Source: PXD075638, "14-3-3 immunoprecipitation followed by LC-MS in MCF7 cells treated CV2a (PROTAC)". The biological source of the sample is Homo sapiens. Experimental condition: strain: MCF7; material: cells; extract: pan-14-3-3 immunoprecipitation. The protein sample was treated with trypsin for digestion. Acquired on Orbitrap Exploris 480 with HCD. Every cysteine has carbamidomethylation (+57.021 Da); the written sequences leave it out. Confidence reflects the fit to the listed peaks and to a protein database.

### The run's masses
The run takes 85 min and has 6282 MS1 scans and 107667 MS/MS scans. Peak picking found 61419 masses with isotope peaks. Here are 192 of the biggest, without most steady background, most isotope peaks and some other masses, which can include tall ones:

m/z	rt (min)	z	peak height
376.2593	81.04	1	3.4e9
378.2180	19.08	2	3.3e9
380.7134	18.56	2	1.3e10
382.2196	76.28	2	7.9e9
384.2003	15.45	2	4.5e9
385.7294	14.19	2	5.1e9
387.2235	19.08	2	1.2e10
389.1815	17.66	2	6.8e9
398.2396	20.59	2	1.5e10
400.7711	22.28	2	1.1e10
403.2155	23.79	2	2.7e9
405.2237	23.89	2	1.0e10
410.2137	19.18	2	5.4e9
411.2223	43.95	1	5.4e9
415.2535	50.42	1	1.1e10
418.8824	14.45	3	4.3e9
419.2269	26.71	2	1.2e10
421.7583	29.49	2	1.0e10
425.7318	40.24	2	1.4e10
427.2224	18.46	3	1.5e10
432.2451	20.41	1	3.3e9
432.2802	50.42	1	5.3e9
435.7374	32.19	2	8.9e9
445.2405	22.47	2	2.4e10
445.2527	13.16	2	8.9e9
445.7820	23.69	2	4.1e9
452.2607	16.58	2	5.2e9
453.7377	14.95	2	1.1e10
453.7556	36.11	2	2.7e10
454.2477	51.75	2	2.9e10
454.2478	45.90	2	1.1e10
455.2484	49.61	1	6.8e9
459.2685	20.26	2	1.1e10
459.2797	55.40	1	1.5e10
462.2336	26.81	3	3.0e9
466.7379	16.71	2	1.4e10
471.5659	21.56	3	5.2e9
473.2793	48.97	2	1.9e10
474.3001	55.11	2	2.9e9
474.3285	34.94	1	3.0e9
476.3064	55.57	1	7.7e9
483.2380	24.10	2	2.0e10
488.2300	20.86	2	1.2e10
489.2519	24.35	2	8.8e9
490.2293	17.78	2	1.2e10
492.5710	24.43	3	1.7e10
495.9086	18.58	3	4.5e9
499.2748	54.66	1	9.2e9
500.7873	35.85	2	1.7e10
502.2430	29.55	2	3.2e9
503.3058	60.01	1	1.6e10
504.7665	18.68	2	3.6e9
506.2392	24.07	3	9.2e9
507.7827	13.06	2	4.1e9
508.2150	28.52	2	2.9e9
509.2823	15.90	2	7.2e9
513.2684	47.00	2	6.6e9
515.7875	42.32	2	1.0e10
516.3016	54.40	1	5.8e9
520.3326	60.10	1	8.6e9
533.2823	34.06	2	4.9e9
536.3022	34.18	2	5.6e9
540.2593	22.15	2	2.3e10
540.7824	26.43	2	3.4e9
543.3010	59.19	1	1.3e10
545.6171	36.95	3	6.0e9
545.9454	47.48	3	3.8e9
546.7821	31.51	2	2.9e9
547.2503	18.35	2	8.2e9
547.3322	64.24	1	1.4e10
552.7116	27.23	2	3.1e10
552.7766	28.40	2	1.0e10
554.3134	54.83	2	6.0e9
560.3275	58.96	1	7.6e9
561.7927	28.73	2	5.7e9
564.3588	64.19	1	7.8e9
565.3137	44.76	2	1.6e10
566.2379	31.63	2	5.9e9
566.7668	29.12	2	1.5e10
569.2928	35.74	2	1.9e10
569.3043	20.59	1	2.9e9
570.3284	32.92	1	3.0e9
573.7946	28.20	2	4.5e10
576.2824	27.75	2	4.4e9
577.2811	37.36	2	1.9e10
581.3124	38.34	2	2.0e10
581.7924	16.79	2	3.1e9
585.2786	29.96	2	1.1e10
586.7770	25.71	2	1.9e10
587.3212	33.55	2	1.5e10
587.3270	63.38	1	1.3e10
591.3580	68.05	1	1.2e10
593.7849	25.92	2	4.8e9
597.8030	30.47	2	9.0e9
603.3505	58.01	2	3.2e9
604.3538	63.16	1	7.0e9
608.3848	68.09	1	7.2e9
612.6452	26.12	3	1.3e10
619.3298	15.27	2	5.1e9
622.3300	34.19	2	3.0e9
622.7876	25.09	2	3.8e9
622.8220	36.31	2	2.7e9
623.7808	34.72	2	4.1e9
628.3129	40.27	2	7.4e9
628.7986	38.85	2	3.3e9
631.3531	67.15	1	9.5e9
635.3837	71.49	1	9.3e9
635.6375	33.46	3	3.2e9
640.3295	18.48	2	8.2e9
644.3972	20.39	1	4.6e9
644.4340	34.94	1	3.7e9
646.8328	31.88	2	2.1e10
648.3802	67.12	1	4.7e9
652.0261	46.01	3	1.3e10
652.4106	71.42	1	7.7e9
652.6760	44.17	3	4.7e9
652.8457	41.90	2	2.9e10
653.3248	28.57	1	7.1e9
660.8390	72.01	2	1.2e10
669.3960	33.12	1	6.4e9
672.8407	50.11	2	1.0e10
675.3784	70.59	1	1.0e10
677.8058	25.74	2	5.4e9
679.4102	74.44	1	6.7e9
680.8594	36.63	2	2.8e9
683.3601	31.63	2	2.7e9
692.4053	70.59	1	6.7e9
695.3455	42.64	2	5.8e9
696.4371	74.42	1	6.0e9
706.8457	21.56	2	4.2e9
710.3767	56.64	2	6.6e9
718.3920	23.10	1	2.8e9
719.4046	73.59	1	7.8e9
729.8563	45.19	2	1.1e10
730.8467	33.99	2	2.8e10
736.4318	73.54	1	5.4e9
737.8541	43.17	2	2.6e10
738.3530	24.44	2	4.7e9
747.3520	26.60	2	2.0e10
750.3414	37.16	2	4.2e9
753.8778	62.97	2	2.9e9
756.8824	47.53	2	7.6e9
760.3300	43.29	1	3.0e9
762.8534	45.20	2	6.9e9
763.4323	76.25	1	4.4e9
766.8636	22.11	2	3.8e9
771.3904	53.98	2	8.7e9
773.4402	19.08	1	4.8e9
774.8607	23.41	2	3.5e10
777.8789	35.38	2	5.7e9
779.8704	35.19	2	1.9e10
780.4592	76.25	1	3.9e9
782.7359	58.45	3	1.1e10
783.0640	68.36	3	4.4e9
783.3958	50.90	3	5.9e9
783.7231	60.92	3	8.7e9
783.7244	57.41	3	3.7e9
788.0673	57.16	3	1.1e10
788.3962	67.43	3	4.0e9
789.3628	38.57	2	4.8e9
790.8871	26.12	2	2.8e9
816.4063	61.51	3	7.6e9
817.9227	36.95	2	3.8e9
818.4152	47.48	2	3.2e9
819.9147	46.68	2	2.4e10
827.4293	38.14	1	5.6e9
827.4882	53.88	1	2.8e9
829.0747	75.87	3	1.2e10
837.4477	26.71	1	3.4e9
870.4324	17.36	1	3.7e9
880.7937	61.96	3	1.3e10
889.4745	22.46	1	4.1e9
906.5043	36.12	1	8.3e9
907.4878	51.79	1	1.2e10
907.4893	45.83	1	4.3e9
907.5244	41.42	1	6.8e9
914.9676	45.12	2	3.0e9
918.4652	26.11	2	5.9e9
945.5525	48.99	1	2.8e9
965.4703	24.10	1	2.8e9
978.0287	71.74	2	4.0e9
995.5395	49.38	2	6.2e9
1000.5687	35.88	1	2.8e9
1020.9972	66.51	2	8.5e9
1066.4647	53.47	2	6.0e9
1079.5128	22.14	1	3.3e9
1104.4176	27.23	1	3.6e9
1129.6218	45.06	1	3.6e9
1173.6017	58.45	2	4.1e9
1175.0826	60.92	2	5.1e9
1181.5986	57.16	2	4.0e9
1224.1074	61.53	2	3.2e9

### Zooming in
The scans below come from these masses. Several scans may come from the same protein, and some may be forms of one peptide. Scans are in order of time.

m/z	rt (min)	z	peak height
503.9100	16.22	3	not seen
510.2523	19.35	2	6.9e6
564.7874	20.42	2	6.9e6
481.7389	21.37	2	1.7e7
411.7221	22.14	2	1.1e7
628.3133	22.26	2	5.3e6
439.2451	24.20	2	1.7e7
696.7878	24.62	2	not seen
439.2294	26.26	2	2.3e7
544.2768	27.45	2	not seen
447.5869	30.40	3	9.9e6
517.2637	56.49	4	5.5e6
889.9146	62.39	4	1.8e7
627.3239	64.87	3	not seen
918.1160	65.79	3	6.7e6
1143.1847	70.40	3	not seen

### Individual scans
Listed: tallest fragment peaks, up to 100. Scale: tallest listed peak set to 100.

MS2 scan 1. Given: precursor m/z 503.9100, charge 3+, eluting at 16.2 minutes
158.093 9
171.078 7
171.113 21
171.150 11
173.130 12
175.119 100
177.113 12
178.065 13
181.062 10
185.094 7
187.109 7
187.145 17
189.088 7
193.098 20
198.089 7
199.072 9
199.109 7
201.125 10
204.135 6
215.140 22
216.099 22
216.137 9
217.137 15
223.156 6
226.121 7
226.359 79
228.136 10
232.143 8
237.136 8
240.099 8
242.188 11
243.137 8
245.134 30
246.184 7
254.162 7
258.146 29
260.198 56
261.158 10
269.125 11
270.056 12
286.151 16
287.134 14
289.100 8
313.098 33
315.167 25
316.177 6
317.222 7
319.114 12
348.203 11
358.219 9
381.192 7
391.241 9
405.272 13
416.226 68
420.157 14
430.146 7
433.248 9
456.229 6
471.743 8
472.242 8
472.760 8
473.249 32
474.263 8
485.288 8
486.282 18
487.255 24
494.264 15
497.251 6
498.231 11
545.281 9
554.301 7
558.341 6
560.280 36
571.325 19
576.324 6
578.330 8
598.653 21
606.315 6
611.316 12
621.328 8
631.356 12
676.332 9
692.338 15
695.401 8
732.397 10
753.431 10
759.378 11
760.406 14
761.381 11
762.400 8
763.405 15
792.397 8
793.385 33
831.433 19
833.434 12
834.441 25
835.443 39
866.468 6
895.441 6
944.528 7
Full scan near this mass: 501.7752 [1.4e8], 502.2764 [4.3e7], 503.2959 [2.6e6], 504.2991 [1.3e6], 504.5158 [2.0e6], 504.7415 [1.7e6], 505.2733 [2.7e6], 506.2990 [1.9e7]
Marked peaks: 158.093 = y1-NH3; 175.119 = y1; 232.143 = y2; 289.100 = b2; 316.177 = y6²⁺; 416.226 = y4; 472.760 = y9²⁺; 498.231 = prec-NH3³⁺; 545.281 = y10-H2O²⁺; 554.301 = y10²⁺; 611.316 = y11²⁺; 631.356 = y6; 760.406 = y7; 831.433 = y8; 944.528 = y9
Match: CQNYLAESKPSGR
How sure: secure, 99%
Protein: Uncharacterized protein KIAA1671 (KIAA1671, Q9BY89)

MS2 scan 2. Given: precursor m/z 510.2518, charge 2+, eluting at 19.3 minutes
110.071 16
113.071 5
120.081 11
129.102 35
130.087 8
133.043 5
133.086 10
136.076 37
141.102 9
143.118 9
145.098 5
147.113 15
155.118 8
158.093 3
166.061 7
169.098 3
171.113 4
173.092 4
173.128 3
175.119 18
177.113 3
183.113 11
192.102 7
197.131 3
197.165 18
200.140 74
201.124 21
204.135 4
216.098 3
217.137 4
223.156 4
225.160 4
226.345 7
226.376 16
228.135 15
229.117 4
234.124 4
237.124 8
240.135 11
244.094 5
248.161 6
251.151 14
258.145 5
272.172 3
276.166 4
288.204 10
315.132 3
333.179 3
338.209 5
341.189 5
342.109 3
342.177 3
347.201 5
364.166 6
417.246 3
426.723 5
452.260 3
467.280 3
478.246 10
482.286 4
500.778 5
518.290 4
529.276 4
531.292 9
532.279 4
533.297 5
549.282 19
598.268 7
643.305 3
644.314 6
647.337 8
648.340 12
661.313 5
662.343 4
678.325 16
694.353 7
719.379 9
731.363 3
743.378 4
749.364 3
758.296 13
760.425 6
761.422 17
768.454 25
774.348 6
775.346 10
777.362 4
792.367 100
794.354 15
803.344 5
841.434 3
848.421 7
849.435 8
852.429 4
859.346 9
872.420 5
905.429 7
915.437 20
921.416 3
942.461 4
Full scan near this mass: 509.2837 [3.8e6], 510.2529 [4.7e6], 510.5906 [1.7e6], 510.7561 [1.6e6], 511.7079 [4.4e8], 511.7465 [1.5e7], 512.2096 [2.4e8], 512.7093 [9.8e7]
Marked peaks: 158.093 = y1-NH3; 175.119 = y1; 200.140 = a2; 228.135 = b2; 276.166 = y2; 315.132 = int(NEA); 342.177 = b3; 347.201 = y3; 478.246 = y4; 549.282 = y5; 678.325 = y6; 775.346 = y7-NH3; 792.367 = y7
Match: NINEAMATR
How sure: secure, 99%
Protein: Signal-induced proliferation-associated 1-like protein 2 (SIPA1L2, Q9P2F8)

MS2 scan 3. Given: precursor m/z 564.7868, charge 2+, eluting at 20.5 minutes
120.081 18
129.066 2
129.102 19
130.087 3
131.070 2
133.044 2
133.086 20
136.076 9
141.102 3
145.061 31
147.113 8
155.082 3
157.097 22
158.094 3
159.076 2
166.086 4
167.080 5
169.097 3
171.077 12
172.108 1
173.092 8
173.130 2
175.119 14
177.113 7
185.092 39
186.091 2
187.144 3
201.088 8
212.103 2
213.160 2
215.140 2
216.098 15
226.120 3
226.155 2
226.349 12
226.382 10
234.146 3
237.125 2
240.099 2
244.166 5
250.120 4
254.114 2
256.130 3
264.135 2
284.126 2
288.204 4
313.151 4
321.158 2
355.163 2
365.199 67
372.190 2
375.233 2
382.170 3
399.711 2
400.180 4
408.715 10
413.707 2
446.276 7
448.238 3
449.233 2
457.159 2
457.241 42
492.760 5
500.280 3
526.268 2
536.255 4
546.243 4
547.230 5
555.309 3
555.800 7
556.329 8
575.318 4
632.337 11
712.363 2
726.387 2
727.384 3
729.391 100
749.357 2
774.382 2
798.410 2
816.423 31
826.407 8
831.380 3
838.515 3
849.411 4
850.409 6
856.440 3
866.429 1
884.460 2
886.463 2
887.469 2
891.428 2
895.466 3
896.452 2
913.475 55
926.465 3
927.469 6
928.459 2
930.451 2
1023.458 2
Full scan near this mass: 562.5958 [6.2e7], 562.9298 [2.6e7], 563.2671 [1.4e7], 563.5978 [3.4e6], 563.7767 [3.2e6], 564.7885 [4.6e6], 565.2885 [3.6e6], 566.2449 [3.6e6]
Marked peaks: 129.066 = int(GA); 141.102 = int(AP-CO); 145.061 = b2; 155.082 = int(PG); 157.097 = int(PS-CO); 158.094 = y1-NH3; 159.076 = int(AS); 167.080 = int(PS-H2O); 169.097 = int(AP); 173.092 = int(EA-CO); 175.119 = y1; 185.092 = int(PS); 201.088 = int(EA); 216.098 = b3; 226.120 = int(GAP); 256.130 = int(APS); 284.126 = int(PGE); 288.204 = y2; 313.151 = b4; 355.163 = int(PGEA); 365.199 = y7²⁺; 372.190 = a5; 375.233 = y3; 382.170 = b5-H2O; 399.711 = y8-H2O²⁺; 400.180 = b5; 408.715 = y8²⁺; 446.276 = y4; 448.238 = y9-H2O²⁺; 457.241 = y9²⁺; 492.760 = y10²⁺; 575.318 = y5; 632.337 = y6; 712.363 = y7-NH3; 729.391 = y7; 798.410 = y8-H2O; 816.423 = y8; 895.466 = y9-H2O; 896.452 = y9-NH3; 913.475 = y9
Match: SGAPSPGEASLR
How sure: secure, 99%
Protein: Isoform 6 of Spermatogenesis-associated protein 13 (SPATA13, Q96N96-6)

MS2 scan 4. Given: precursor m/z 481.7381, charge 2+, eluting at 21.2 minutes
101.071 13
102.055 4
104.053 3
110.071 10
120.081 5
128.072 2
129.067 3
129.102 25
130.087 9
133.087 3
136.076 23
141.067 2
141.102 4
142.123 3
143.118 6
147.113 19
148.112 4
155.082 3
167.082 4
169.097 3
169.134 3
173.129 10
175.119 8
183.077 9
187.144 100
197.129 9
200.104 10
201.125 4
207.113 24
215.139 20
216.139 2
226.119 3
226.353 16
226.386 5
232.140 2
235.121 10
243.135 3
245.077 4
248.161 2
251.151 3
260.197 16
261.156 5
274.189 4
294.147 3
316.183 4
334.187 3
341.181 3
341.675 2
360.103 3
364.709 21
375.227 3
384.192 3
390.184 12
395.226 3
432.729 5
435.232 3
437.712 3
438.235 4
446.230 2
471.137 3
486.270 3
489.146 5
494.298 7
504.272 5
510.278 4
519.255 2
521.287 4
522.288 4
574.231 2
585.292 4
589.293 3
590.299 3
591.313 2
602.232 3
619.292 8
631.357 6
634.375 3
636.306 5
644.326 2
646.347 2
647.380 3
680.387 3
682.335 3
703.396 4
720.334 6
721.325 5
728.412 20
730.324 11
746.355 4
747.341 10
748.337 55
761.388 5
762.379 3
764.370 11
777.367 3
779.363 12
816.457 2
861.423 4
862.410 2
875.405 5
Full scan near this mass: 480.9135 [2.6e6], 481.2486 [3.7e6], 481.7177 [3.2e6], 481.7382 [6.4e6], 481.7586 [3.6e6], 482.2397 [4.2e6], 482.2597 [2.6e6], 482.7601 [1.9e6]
Marked peaks: 102.055 = imm(E); 129.102 = y1-H2O; 130.087 = y1-NH3; 147.113 = y1; 187.144 = a2; 197.129 = b2-H2O; 215.139 = b2; 260.197 = y2; 316.183 = a3; 360.103 = int(DED); 375.227 = y3; 489.146 = int(EDED); 504.272 = y4; 619.292 = y5; 730.324 = y6-H2O; 748.337 = y6; 861.423 = y7
Match: TIEDEDLK
How sure: secure, 99%
Protein: Protein phosphatase 1H (PPM1H, Q9ULR3)

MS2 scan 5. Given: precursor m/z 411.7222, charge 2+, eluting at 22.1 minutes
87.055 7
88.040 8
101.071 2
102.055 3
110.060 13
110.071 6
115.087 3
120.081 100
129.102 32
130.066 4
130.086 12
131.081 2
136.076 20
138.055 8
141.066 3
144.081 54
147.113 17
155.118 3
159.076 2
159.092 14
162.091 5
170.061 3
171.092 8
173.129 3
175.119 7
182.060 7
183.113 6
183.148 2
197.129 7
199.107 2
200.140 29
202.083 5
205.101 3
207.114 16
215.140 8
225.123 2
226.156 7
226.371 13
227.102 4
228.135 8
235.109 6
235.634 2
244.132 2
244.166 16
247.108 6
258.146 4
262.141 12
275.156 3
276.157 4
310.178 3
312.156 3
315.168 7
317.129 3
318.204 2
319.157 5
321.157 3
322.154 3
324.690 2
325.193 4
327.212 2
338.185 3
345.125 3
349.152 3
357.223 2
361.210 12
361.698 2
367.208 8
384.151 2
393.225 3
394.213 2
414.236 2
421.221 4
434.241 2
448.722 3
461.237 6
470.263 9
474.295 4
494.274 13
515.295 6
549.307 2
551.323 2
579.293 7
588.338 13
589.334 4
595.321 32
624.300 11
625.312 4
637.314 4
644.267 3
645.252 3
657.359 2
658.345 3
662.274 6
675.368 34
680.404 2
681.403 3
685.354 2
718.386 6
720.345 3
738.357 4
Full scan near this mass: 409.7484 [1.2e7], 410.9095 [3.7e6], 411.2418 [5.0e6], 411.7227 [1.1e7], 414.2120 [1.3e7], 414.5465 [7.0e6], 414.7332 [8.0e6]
Marked peaks: 87.055 = imm(N); 88.040 = imm(D); 120.081 = imm(F); 129.102 = y1-H2O; 130.086 = y1-NH3; 147.113 = y1; 207.114 = a2; 235.109 = b2; 244.132 = y2-H2O; 262.141 = y2; 315.168 = int(SNI); 321.157 = a3; 338.185 = y6²⁺; 349.152 = b3; 361.210 = y3; 414.236 = int(SNIV); 474.295 = y4; 588.338 = y5; 657.359 = y6-H2O; 658.345 = y6-NH3; 675.368 = y6
Match: FSNIVDK
How sure: secure, 99%
Protein: M-phase inducer phosphatase 2 (CDC25B, P30305)

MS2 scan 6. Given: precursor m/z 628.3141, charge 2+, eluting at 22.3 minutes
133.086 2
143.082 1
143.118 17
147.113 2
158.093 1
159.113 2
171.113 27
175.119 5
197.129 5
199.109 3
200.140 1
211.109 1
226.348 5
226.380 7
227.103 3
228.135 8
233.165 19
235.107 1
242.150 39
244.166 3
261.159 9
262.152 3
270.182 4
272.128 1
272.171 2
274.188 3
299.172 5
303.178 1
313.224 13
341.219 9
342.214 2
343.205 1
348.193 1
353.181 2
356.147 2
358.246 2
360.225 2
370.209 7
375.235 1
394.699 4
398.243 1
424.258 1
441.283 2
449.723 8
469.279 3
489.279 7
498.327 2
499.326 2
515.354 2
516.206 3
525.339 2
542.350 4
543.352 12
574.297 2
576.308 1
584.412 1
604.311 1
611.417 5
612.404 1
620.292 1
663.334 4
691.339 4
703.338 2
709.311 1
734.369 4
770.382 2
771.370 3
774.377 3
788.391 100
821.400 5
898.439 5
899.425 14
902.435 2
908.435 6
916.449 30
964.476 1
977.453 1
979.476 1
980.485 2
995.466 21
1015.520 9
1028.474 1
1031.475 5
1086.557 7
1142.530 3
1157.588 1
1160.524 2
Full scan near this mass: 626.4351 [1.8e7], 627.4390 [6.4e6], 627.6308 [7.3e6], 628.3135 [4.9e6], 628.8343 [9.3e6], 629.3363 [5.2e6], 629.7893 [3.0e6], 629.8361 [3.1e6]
Marked peaks: 147.113 = y1; 233.165 = a2; 261.159 = b2; 348.193 = b3; 576.308 = y5; 663.334 = y6; 734.369 = y7; 821.400 = y8; 908.435 = y9; 977.453 = y10-H2O; 995.466 = y10; 1142.530 = y11
Match: LFSSSASSNEVK
How sure: probable, 90%
Protein: Uncharacterized protein KIAA1671 (KIAA1671, Q9BY89)

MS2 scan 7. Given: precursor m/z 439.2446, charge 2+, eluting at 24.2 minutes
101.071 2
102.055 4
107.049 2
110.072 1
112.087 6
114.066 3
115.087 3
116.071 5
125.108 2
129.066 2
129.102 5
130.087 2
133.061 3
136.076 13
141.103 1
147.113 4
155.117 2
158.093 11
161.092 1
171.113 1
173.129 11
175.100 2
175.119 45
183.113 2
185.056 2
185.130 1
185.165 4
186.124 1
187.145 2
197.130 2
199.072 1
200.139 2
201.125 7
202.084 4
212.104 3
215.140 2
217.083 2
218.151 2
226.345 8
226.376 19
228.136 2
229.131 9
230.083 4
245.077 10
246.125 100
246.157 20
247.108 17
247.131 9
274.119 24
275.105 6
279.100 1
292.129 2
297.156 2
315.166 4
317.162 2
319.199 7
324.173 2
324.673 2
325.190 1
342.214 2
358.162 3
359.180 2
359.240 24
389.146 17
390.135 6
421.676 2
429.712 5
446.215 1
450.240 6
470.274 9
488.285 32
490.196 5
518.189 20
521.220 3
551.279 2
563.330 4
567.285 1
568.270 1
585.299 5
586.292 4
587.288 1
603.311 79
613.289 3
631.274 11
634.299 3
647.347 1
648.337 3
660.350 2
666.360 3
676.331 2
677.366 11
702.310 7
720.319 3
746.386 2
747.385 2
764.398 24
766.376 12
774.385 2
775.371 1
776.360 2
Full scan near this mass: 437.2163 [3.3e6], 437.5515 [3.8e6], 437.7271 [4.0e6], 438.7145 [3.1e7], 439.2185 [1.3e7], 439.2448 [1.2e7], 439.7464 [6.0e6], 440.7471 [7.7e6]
Marked peaks: 129.102 = y1-H2O; 130.087 = y1-NH3; 147.113 = y1; 173.129 = a2; 183.113 = b2-H2O; 200.139 = y2-H2O; 201.125 = b2; 218.151 = y2; 297.156 = b3-H2O; 315.166 = b3; 319.199 = y3; 450.240 = y4; 563.330 = y5; 660.350 = b6; 677.366 = y6; 746.386 = y7-H2O; 747.385 = y7-NH3; 764.398 = y7
Match: LSNLMTAK
How sure: probable, 90%
Protein: Sphingosine-1-phosphate lyase 1 (SGPL1, O95470)

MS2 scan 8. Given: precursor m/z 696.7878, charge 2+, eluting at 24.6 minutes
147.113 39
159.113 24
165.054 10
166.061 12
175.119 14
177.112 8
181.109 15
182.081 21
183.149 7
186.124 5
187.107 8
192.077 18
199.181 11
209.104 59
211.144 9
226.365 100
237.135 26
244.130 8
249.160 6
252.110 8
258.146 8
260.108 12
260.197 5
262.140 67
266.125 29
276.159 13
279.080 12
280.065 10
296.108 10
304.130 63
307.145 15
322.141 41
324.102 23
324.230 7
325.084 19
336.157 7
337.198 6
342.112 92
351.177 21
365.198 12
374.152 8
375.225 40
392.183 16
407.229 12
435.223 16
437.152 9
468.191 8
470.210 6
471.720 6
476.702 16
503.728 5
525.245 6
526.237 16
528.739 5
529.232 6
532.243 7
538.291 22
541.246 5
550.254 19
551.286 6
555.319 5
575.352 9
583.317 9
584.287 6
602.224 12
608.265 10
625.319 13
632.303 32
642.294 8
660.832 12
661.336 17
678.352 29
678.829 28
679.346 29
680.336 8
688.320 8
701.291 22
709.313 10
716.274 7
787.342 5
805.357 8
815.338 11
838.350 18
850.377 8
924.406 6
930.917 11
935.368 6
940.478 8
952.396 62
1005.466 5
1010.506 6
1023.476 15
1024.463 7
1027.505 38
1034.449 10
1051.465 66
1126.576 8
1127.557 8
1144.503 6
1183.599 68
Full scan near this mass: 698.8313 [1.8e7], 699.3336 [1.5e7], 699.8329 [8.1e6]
Marked peaks: 182.081 = y1; 237.135 = b2; 324.102 = y2-H2O; 342.112 = y2; 351.177 = b3; 374.152 = int(NVC); 468.191 = b8-NH3²⁺; 476.702 = b8²⁺; 526.237 = b9²⁺; 602.224 = int(PCTEN); 608.265 = b5; 701.291 = int(PCTENV); 709.313 = b6; 838.350 = b7; 924.406 = a8; 935.368 = b8-NH3; 952.396 = b8; 1023.476 = a9; 1034.449 = b9-NH3; 1051.465 = b9
Match: VHNPCTENVCY
How sure: secure, 99%
Protein: Signal-induced proliferation-associated 1-like protein 2 (SIPA1L2, Q9P2F8)

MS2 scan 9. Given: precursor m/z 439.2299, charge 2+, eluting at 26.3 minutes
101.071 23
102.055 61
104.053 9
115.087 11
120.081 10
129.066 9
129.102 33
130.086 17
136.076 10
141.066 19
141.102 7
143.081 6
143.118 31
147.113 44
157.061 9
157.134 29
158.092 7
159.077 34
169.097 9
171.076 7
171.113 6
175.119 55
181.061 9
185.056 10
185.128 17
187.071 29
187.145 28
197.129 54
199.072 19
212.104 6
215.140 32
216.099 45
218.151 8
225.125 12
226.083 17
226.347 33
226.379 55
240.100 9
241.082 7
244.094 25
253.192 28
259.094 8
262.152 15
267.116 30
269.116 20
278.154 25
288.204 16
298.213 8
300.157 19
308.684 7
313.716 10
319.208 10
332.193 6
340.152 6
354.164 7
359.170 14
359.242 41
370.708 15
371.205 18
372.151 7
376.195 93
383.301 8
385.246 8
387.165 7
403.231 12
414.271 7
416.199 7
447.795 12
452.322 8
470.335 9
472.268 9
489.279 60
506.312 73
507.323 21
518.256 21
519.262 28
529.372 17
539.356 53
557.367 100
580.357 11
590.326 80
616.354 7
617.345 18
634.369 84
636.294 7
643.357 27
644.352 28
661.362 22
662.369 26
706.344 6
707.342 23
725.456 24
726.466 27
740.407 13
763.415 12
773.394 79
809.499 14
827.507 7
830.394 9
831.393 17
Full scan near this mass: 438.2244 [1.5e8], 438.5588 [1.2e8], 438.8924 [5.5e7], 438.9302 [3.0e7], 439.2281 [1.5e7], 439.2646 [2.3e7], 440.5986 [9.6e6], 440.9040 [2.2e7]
Marked peaks: 101.071 = imm(Q); 102.055 = imm(E); 120.081 = imm(F); 158.092 = y1-NH3; 175.119 = y1; 216.099 = a2; 226.083 = b2-H2O; 244.094 = b2; 288.204 = y2; 359.242 = y3; 372.151 = b3; 489.279 = y4-NH3; 506.312 = y4; 617.345 = y5-NH3; 634.369 = y5; 763.415 = y6
Match: NEQFAIR
How sure: secure, 99%
Protein: M-phase inducer phosphatase 2 (CDC25B, P30305)

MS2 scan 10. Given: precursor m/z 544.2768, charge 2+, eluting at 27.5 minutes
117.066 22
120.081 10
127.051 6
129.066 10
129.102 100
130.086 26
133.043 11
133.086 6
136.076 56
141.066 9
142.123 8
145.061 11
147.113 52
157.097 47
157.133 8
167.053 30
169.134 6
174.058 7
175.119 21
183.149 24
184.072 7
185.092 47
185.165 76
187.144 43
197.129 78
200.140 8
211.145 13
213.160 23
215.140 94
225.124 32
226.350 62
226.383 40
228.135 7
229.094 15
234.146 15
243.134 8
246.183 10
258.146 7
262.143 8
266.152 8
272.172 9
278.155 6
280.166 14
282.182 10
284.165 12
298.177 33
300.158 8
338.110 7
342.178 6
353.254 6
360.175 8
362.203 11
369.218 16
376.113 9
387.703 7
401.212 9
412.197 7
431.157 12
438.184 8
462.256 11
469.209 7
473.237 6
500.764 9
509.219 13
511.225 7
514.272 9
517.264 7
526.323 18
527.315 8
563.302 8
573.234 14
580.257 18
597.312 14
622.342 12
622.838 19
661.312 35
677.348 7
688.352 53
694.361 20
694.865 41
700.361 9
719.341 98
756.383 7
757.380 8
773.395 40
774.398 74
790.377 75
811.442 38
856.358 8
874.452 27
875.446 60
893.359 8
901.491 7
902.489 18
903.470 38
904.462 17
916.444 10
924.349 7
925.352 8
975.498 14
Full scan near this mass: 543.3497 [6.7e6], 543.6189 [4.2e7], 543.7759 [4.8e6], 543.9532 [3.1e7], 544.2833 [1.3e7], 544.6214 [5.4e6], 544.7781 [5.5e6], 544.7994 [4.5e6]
Marked peaks: 129.102 = y1-H2O; 130.086 = y1-NH3; 133.043 = imm(C(cam)); 147.113 = y1; 157.097 = a2; 185.092 = b2; 262.143 = y2; 280.166 = b3-H2O; 282.182 = int(PIA); 298.177 = b3; 360.175 = y6²⁺; 369.218 = b4; 462.256 = y4; 500.764 = y9²⁺; 573.234 = int(PCSLD); 719.341 = y6; 790.377 = y7; 903.470 = y8
Match: SPIAPCSLDK
How sure: secure, 99%
Protein: M-phase inducer phosphatase 2 (CDC25B, P30305)
Apparently also in the isolation window: VITIM(+15.99)QNPR/2 at m/z 544.30, with 175.119 = y1; 213.160 = b2; 272.172 = y2; 514.272 = y4; 661.312 = y5; 774.398 = y6; 875.446 = y7

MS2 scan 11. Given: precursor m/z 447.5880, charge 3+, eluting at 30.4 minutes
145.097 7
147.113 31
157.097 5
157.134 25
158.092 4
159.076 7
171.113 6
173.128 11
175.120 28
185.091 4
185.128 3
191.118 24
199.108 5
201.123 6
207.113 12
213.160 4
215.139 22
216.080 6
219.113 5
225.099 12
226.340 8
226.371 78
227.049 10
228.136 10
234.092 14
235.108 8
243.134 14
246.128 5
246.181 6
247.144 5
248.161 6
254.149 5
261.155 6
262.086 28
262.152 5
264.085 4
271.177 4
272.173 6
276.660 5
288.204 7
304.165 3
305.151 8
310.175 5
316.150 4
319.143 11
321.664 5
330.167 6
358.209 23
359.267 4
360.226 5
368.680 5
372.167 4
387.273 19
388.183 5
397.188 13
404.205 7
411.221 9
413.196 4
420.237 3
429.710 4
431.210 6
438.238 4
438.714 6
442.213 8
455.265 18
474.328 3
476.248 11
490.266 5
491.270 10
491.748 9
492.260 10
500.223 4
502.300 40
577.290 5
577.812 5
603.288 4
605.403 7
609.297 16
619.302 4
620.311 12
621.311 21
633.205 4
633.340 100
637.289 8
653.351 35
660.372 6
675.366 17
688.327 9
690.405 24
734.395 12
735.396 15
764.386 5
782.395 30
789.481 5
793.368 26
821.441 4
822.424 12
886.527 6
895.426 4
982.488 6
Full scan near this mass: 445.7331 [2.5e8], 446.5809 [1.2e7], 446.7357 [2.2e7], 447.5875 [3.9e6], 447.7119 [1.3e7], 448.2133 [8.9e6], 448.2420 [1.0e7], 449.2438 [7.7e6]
Marked peaks: 147.113 = y1; 225.099 = b2; 246.181 = y2; 319.143 = b5²⁺; 359.267 = y3; 368.680 = b6²⁺; 372.167 = b3; 442.213 = b7²⁺; 491.748 = b8²⁺; 500.223 = b4; 605.403 = y5; 637.289 = b5; 982.488 = b8
Match: SHFQHVFVIVK
How sure: probable, 90%
Protein: Signal-induced proliferation-associated 1-like protein 2 (SIPA1L2, Q9P2F8)
Apparently also in the isolation window: TCMDVLR/2 at m/z 447.71, with 175.120 = y1; 262.086 = b2; 288.204 = y2; 387.273 = y3; 502.300 = y4; 633.340 = y5; 793.368 = y6

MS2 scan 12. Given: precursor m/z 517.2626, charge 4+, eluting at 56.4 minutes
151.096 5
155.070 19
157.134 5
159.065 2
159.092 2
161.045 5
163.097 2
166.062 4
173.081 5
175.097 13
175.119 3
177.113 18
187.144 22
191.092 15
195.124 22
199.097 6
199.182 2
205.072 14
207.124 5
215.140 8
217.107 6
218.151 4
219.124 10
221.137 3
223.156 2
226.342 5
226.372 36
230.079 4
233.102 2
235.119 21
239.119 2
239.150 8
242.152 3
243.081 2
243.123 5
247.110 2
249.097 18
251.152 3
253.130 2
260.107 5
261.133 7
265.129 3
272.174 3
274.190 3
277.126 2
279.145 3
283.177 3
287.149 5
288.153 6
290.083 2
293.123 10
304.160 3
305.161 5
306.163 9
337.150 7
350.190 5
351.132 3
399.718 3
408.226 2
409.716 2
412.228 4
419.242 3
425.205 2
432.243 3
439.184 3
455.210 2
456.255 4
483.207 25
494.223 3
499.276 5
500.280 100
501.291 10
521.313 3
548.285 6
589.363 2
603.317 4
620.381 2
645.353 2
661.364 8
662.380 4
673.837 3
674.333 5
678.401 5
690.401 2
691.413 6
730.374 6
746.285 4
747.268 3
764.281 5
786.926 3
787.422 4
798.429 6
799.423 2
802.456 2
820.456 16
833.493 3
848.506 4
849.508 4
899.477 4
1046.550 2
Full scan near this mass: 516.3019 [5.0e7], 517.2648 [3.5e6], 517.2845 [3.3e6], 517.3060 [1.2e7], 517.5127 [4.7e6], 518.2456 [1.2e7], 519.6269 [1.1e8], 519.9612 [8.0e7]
Marked peaks: 175.119 = y1; 243.081 = b2-NH3; 260.107 = b2; 272.174 = y2; 304.160 = b5²⁺; 399.718 = y6²⁺; 419.242 = y3; 494.223 = b4; 548.285 = y4; 661.364 = y5; 673.837 = y11²⁺; 674.333 = y11²⁺ 13C; 730.374 = y12²⁺; 786.926 = y13²⁺; 787.422 = y13²⁺ 13C; 798.429 = y6; 899.477 = y7; 1046.550 = y8
Match: MQPHLLGNEFTHLEFPR
How sure: probable, 90%
Protein: Protein phosphatase 1H (PPM1H, Q9ULR3)

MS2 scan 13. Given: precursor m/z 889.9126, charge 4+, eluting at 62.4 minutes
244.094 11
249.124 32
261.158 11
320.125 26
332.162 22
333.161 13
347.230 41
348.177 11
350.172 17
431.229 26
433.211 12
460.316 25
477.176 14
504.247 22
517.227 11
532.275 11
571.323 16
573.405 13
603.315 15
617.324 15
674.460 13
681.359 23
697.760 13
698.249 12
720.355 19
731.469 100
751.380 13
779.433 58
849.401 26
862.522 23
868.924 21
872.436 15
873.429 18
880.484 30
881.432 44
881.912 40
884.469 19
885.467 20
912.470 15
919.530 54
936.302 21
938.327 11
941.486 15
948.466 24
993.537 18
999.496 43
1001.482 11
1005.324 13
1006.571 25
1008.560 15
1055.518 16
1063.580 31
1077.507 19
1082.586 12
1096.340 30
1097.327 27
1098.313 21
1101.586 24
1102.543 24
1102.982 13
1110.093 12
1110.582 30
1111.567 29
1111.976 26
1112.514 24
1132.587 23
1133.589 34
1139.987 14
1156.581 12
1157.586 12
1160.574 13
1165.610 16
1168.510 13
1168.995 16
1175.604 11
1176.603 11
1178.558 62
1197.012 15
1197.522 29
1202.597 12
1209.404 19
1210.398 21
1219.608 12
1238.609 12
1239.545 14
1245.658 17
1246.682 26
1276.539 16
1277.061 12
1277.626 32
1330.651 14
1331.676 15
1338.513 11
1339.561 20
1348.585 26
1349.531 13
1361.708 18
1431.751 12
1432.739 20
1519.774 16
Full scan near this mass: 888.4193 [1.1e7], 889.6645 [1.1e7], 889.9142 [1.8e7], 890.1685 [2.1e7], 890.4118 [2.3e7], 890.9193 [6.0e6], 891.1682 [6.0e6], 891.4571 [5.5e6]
Marked peaks: 347.230 = y3; 460.316 = y4; 573.405 = y5; 674.460 = y6; 698.249 = b11²⁺; 731.469 = y7; 862.522 = y8; 912.470 = y27³⁺; 919.530 = y9; 1006.571 = y10; 1063.580 = y11; 1097.327 = b8; 1101.586 = y23-NH3²⁺; 1102.982 = b18-NH3²⁺; 1110.093 = y23²⁺; 1139.987 = b19²⁺; 1165.610 = y24-NH3²⁺; 1168.510 = b20²⁺; 1197.012 = b21²⁺; 1197.522 = b21²⁺ 13C; 1210.398 = b9; 1339.561 = b25-NH3²⁺; 1431.751 = y16-NH3
Match: KECEN(+0.98)CDCLQGFQLTHSLGGGTGSGMGTLLISK
How sure: favoured, 65%
Alternatives: KECENCDCLQGFQ(+0.98)LTHSLGGGTGSGMGTLLISK - outside chance, 15%; KECENCDCLQ(+0.98)GFQLTHSLGGGTGSGMGTLLISK - outside chance, 15%
The fragments leave the site open.
Protein: Tubulin beta-3 chain (TUBB3, Q13509)

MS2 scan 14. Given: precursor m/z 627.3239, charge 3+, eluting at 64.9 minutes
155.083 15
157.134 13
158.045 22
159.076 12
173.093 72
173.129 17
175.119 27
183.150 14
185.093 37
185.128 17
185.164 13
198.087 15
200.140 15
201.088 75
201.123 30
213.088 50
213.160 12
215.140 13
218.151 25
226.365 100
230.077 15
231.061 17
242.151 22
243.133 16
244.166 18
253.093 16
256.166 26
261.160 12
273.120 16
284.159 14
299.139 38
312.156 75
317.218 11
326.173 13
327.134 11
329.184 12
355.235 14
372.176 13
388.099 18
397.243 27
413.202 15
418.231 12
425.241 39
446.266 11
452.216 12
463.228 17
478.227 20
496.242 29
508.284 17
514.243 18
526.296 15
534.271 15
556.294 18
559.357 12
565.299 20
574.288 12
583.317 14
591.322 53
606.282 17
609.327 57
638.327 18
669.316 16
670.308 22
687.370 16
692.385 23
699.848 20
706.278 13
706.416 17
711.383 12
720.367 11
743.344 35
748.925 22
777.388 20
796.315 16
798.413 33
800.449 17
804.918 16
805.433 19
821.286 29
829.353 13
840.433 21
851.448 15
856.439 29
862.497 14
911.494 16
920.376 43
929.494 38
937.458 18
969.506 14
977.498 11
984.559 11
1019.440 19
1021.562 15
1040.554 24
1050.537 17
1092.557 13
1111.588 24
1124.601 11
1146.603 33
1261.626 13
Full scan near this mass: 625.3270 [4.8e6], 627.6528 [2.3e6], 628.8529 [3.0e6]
Marked peaks: 173.093 = a2; 200.140 = y2-H2O; 201.088 = b2; 201.123 = y2-NH3; 218.151 = y2; 317.218 = y3; 446.266 = y4; 565.299 = y10-NH3²⁺; 699.848 = y12²⁺; 706.416 = y6; 804.918 = y14²⁺; 840.433 = y15²⁺; 1146.603 = y10; 1261.626 = y11
Match: AEAPLHDPDLDFLEVAK
How sure: probable, 90%
Protein: Uncharacterized protein KIAA1671 (KIAA1671, Q9BY89)

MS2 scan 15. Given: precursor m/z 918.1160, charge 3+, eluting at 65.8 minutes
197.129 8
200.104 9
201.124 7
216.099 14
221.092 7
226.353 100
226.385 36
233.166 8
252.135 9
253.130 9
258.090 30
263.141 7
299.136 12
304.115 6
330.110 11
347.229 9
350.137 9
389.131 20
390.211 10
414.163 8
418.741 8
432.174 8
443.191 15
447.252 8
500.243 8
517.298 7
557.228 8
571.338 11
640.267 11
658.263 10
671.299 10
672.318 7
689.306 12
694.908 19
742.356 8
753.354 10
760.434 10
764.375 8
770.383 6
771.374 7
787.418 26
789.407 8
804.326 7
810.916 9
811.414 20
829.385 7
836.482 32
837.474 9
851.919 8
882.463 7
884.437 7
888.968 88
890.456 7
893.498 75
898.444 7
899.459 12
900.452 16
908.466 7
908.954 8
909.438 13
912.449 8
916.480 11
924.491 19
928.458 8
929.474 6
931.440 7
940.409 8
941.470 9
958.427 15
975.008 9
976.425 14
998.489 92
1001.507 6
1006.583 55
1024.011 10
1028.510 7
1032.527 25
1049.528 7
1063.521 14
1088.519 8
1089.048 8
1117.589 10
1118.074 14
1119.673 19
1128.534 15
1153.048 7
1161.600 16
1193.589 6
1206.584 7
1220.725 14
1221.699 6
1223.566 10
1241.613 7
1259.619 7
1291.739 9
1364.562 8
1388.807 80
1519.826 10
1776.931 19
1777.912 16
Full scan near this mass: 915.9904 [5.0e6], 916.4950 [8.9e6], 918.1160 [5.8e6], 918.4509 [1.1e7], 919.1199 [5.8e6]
Marked peaks: 197.129 = int(PV); 216.099 = b3; 258.090 = int(PC); 299.136 = b4-H2O; 304.115 = int(STD); 389.131 = int(PCM); 390.211 = y4; 414.163 = b5-H2O; 418.741 = y8²⁺; 432.174 = b5; 447.252 = y9²⁺; 671.299 = b8-H2O; 689.306 = b8; 694.908 = y14²⁺; 760.434 = y15²⁺; 804.326 = b9; 836.482 = y8; 888.968 = y17²⁺; 893.498 = y9; 912.449 = prec-NH3³⁺; 924.491 = y18²⁺; 958.427 = b11-H2O; 975.008 = y19²⁺; 976.425 = b11; 1006.583 = y10; 1024.011 = y20-NH3²⁺; 1032.527 = y20²⁺; 1089.048 = y21²⁺; 1117.589 = y22²⁺; 1119.673 = y11; 1220.725 = y12; 1291.739 = y13; 1364.562 = b14; 1388.807 = y14; 1519.826 = y15; 1776.931 = y17
Match: GASTDSGIDTAPCMPATILGPVHLAGSR
How sure: secure, 99%
Protein: Signal-induced proliferation-associated 1-like protein 2 (SIPA1L2, Q9P2F8)

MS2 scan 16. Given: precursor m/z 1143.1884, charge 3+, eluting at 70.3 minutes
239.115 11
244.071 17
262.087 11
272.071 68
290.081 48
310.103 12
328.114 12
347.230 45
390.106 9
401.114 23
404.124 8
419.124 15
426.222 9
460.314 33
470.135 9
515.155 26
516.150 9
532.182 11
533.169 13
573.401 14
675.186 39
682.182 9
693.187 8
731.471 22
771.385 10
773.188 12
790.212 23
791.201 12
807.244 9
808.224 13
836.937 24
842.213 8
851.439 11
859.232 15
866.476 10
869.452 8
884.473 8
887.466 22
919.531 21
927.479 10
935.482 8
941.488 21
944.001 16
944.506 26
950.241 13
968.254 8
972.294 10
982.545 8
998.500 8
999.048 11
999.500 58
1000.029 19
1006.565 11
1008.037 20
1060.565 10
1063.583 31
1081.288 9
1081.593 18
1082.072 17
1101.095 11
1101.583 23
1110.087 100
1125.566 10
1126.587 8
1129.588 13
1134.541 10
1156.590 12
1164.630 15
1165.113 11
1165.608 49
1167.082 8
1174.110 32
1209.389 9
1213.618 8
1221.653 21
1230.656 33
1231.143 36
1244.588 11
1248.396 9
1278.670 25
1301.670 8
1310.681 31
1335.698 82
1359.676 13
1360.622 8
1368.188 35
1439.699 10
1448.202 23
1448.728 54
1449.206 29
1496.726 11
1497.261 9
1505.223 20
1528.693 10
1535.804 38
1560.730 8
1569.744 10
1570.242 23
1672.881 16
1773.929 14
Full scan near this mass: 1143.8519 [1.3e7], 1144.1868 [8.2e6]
Marked peaks: 239.115 = int(TH); 262.087 = a2; 272.071 = b2-H2O; 290.081 = b2; 347.230 = y3; 390.106 = int(NCD); 401.114 = b3-H2O; 404.124 = int(CEN); 419.124 = b3; 460.314 = y4; 515.155 = b4-H2O; 516.150 = b4-NH3; 533.169 = b4; 573.401 = y5; 675.186 = b5-H2O; 693.187 = b5; 731.471 = y7; 790.212 = b6-H2O; 791.201 = b6-NH3; 808.224 = b6; 836.937 = y18²⁺; 887.466 = y19²⁺; 919.531 = y9; 935.482 = y20-NH3²⁺; 944.001 = y20²⁺; 944.506 = y20²⁺ 13C; 950.241 = b7-H2O; 968.254 = b7; 1006.565 = y10; 1008.037 = y21²⁺; 1063.583 = y11; 1101.095 = y23-H2O²⁺; 1101.583 = y23-NH3²⁺; 1110.087 = y23²⁺; 1164.630 = y12; 1165.113 = y24-H2O²⁺; 1165.608 = y24-NH3²⁺; 1174.110 = y24²⁺; 1209.389 = b9; 1221.653 = y13; 1230.656 = y25²⁺; 1248.396 = b10-H2O; 1278.670 = y14; 1301.670 = y26-H2O²⁺; 1310.681 = y26²⁺; 1335.698 = y15; 1359.676 = y27-NH3²⁺; 1368.188 = y27²⁺; 1439.699 = y28-NH3²⁺; 1448.202 = y28²⁺; 1496.726 = y29-NH3²⁺; 1505.223 = y29²⁺; 1535.804 = y17; 1560.730 = y30-H2O²⁺; 1569.744 = y30²⁺; 1570.242 = y30²⁺ 13C; 1672.881 = y18; 1773.929 = y19
Match: ECENCDCLQGFQLTHSLGGGTGSGMGTLLISK
How sure: secure, 99%
Protein: Tubulin beta-3 chain (TUBB3, Q13509)

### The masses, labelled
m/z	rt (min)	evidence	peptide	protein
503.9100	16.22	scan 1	CQNYLAESKPSGR	KIAA1671
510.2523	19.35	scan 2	NINEAMATR	SIPA1L2
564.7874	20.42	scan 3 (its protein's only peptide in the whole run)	SGAPSPGEASLR	SPATA13 (rests on one peptide)
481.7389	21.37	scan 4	TIEDEDLK	PPM1H
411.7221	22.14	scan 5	FSNIVDK	CDC25B
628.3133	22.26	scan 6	LFSSSASSNEVK	KIAA1671
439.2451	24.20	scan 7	LSNLMTAK	SGPL1
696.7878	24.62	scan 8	VHNPCTENVCY	SIPA1L2
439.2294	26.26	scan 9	NEQFAIR	CDC25B
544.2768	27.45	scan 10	SPIAPCSLDK	CDC25B
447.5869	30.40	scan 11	SHFQHVFVIVK	SIPA1L2
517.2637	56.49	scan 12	MQPHLLGNEFTHLEFPR	PPM1H
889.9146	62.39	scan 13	KECEN(+0.98)CDCLQGFQLTHSLGGGTGSGMGTLLISK (site uncertain)	TUBB3
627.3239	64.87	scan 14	AEAPLHDPDLDFLEVAK	KIAA1671
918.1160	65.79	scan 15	GASTDSGIDTAPCMPATILGPVHLAGSR	SIPA1L2
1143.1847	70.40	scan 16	ECENCDCLQGFQLTHSLGGGTGSGMGTLLISK	TUBB3

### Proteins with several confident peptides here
- Scans 1, 6 and 14: 3 peptides of Uncharacterized protein KIAA1671 (KIAA1671, Q9BY89). These scans cover residues 333-349, 514-525 and 1341-1353 of its 1806 residues.
- Scans 2, 8, 11 and 15: 4 peptides of Signal-induced proliferation-associated 1-like protein 2 (SIPA1L2, Q9P2F8). These scans cover residues 340-348, 726-747 and 1260-1287 of its 1722 residues.
- Scans 4 and 12: 2 peptides of Protein phosphatase 1H (PPM1H, Q9ULR3). These scans cover residues 321-337 and 362-369 of its 514 residues.
- Scans 5, 9 and 10: 3 peptides of M-phase inducer phosphatase 2 (CDC25B, P30305). These scans cover residues 141-147, 428-434 and 470-479 of its 580 residues.
- Scans 13 and 16: 2 peptides of Tubulin beta-3 chain (TUBB3, Q13509). These scans cover residues 122-154 of its 450 residues.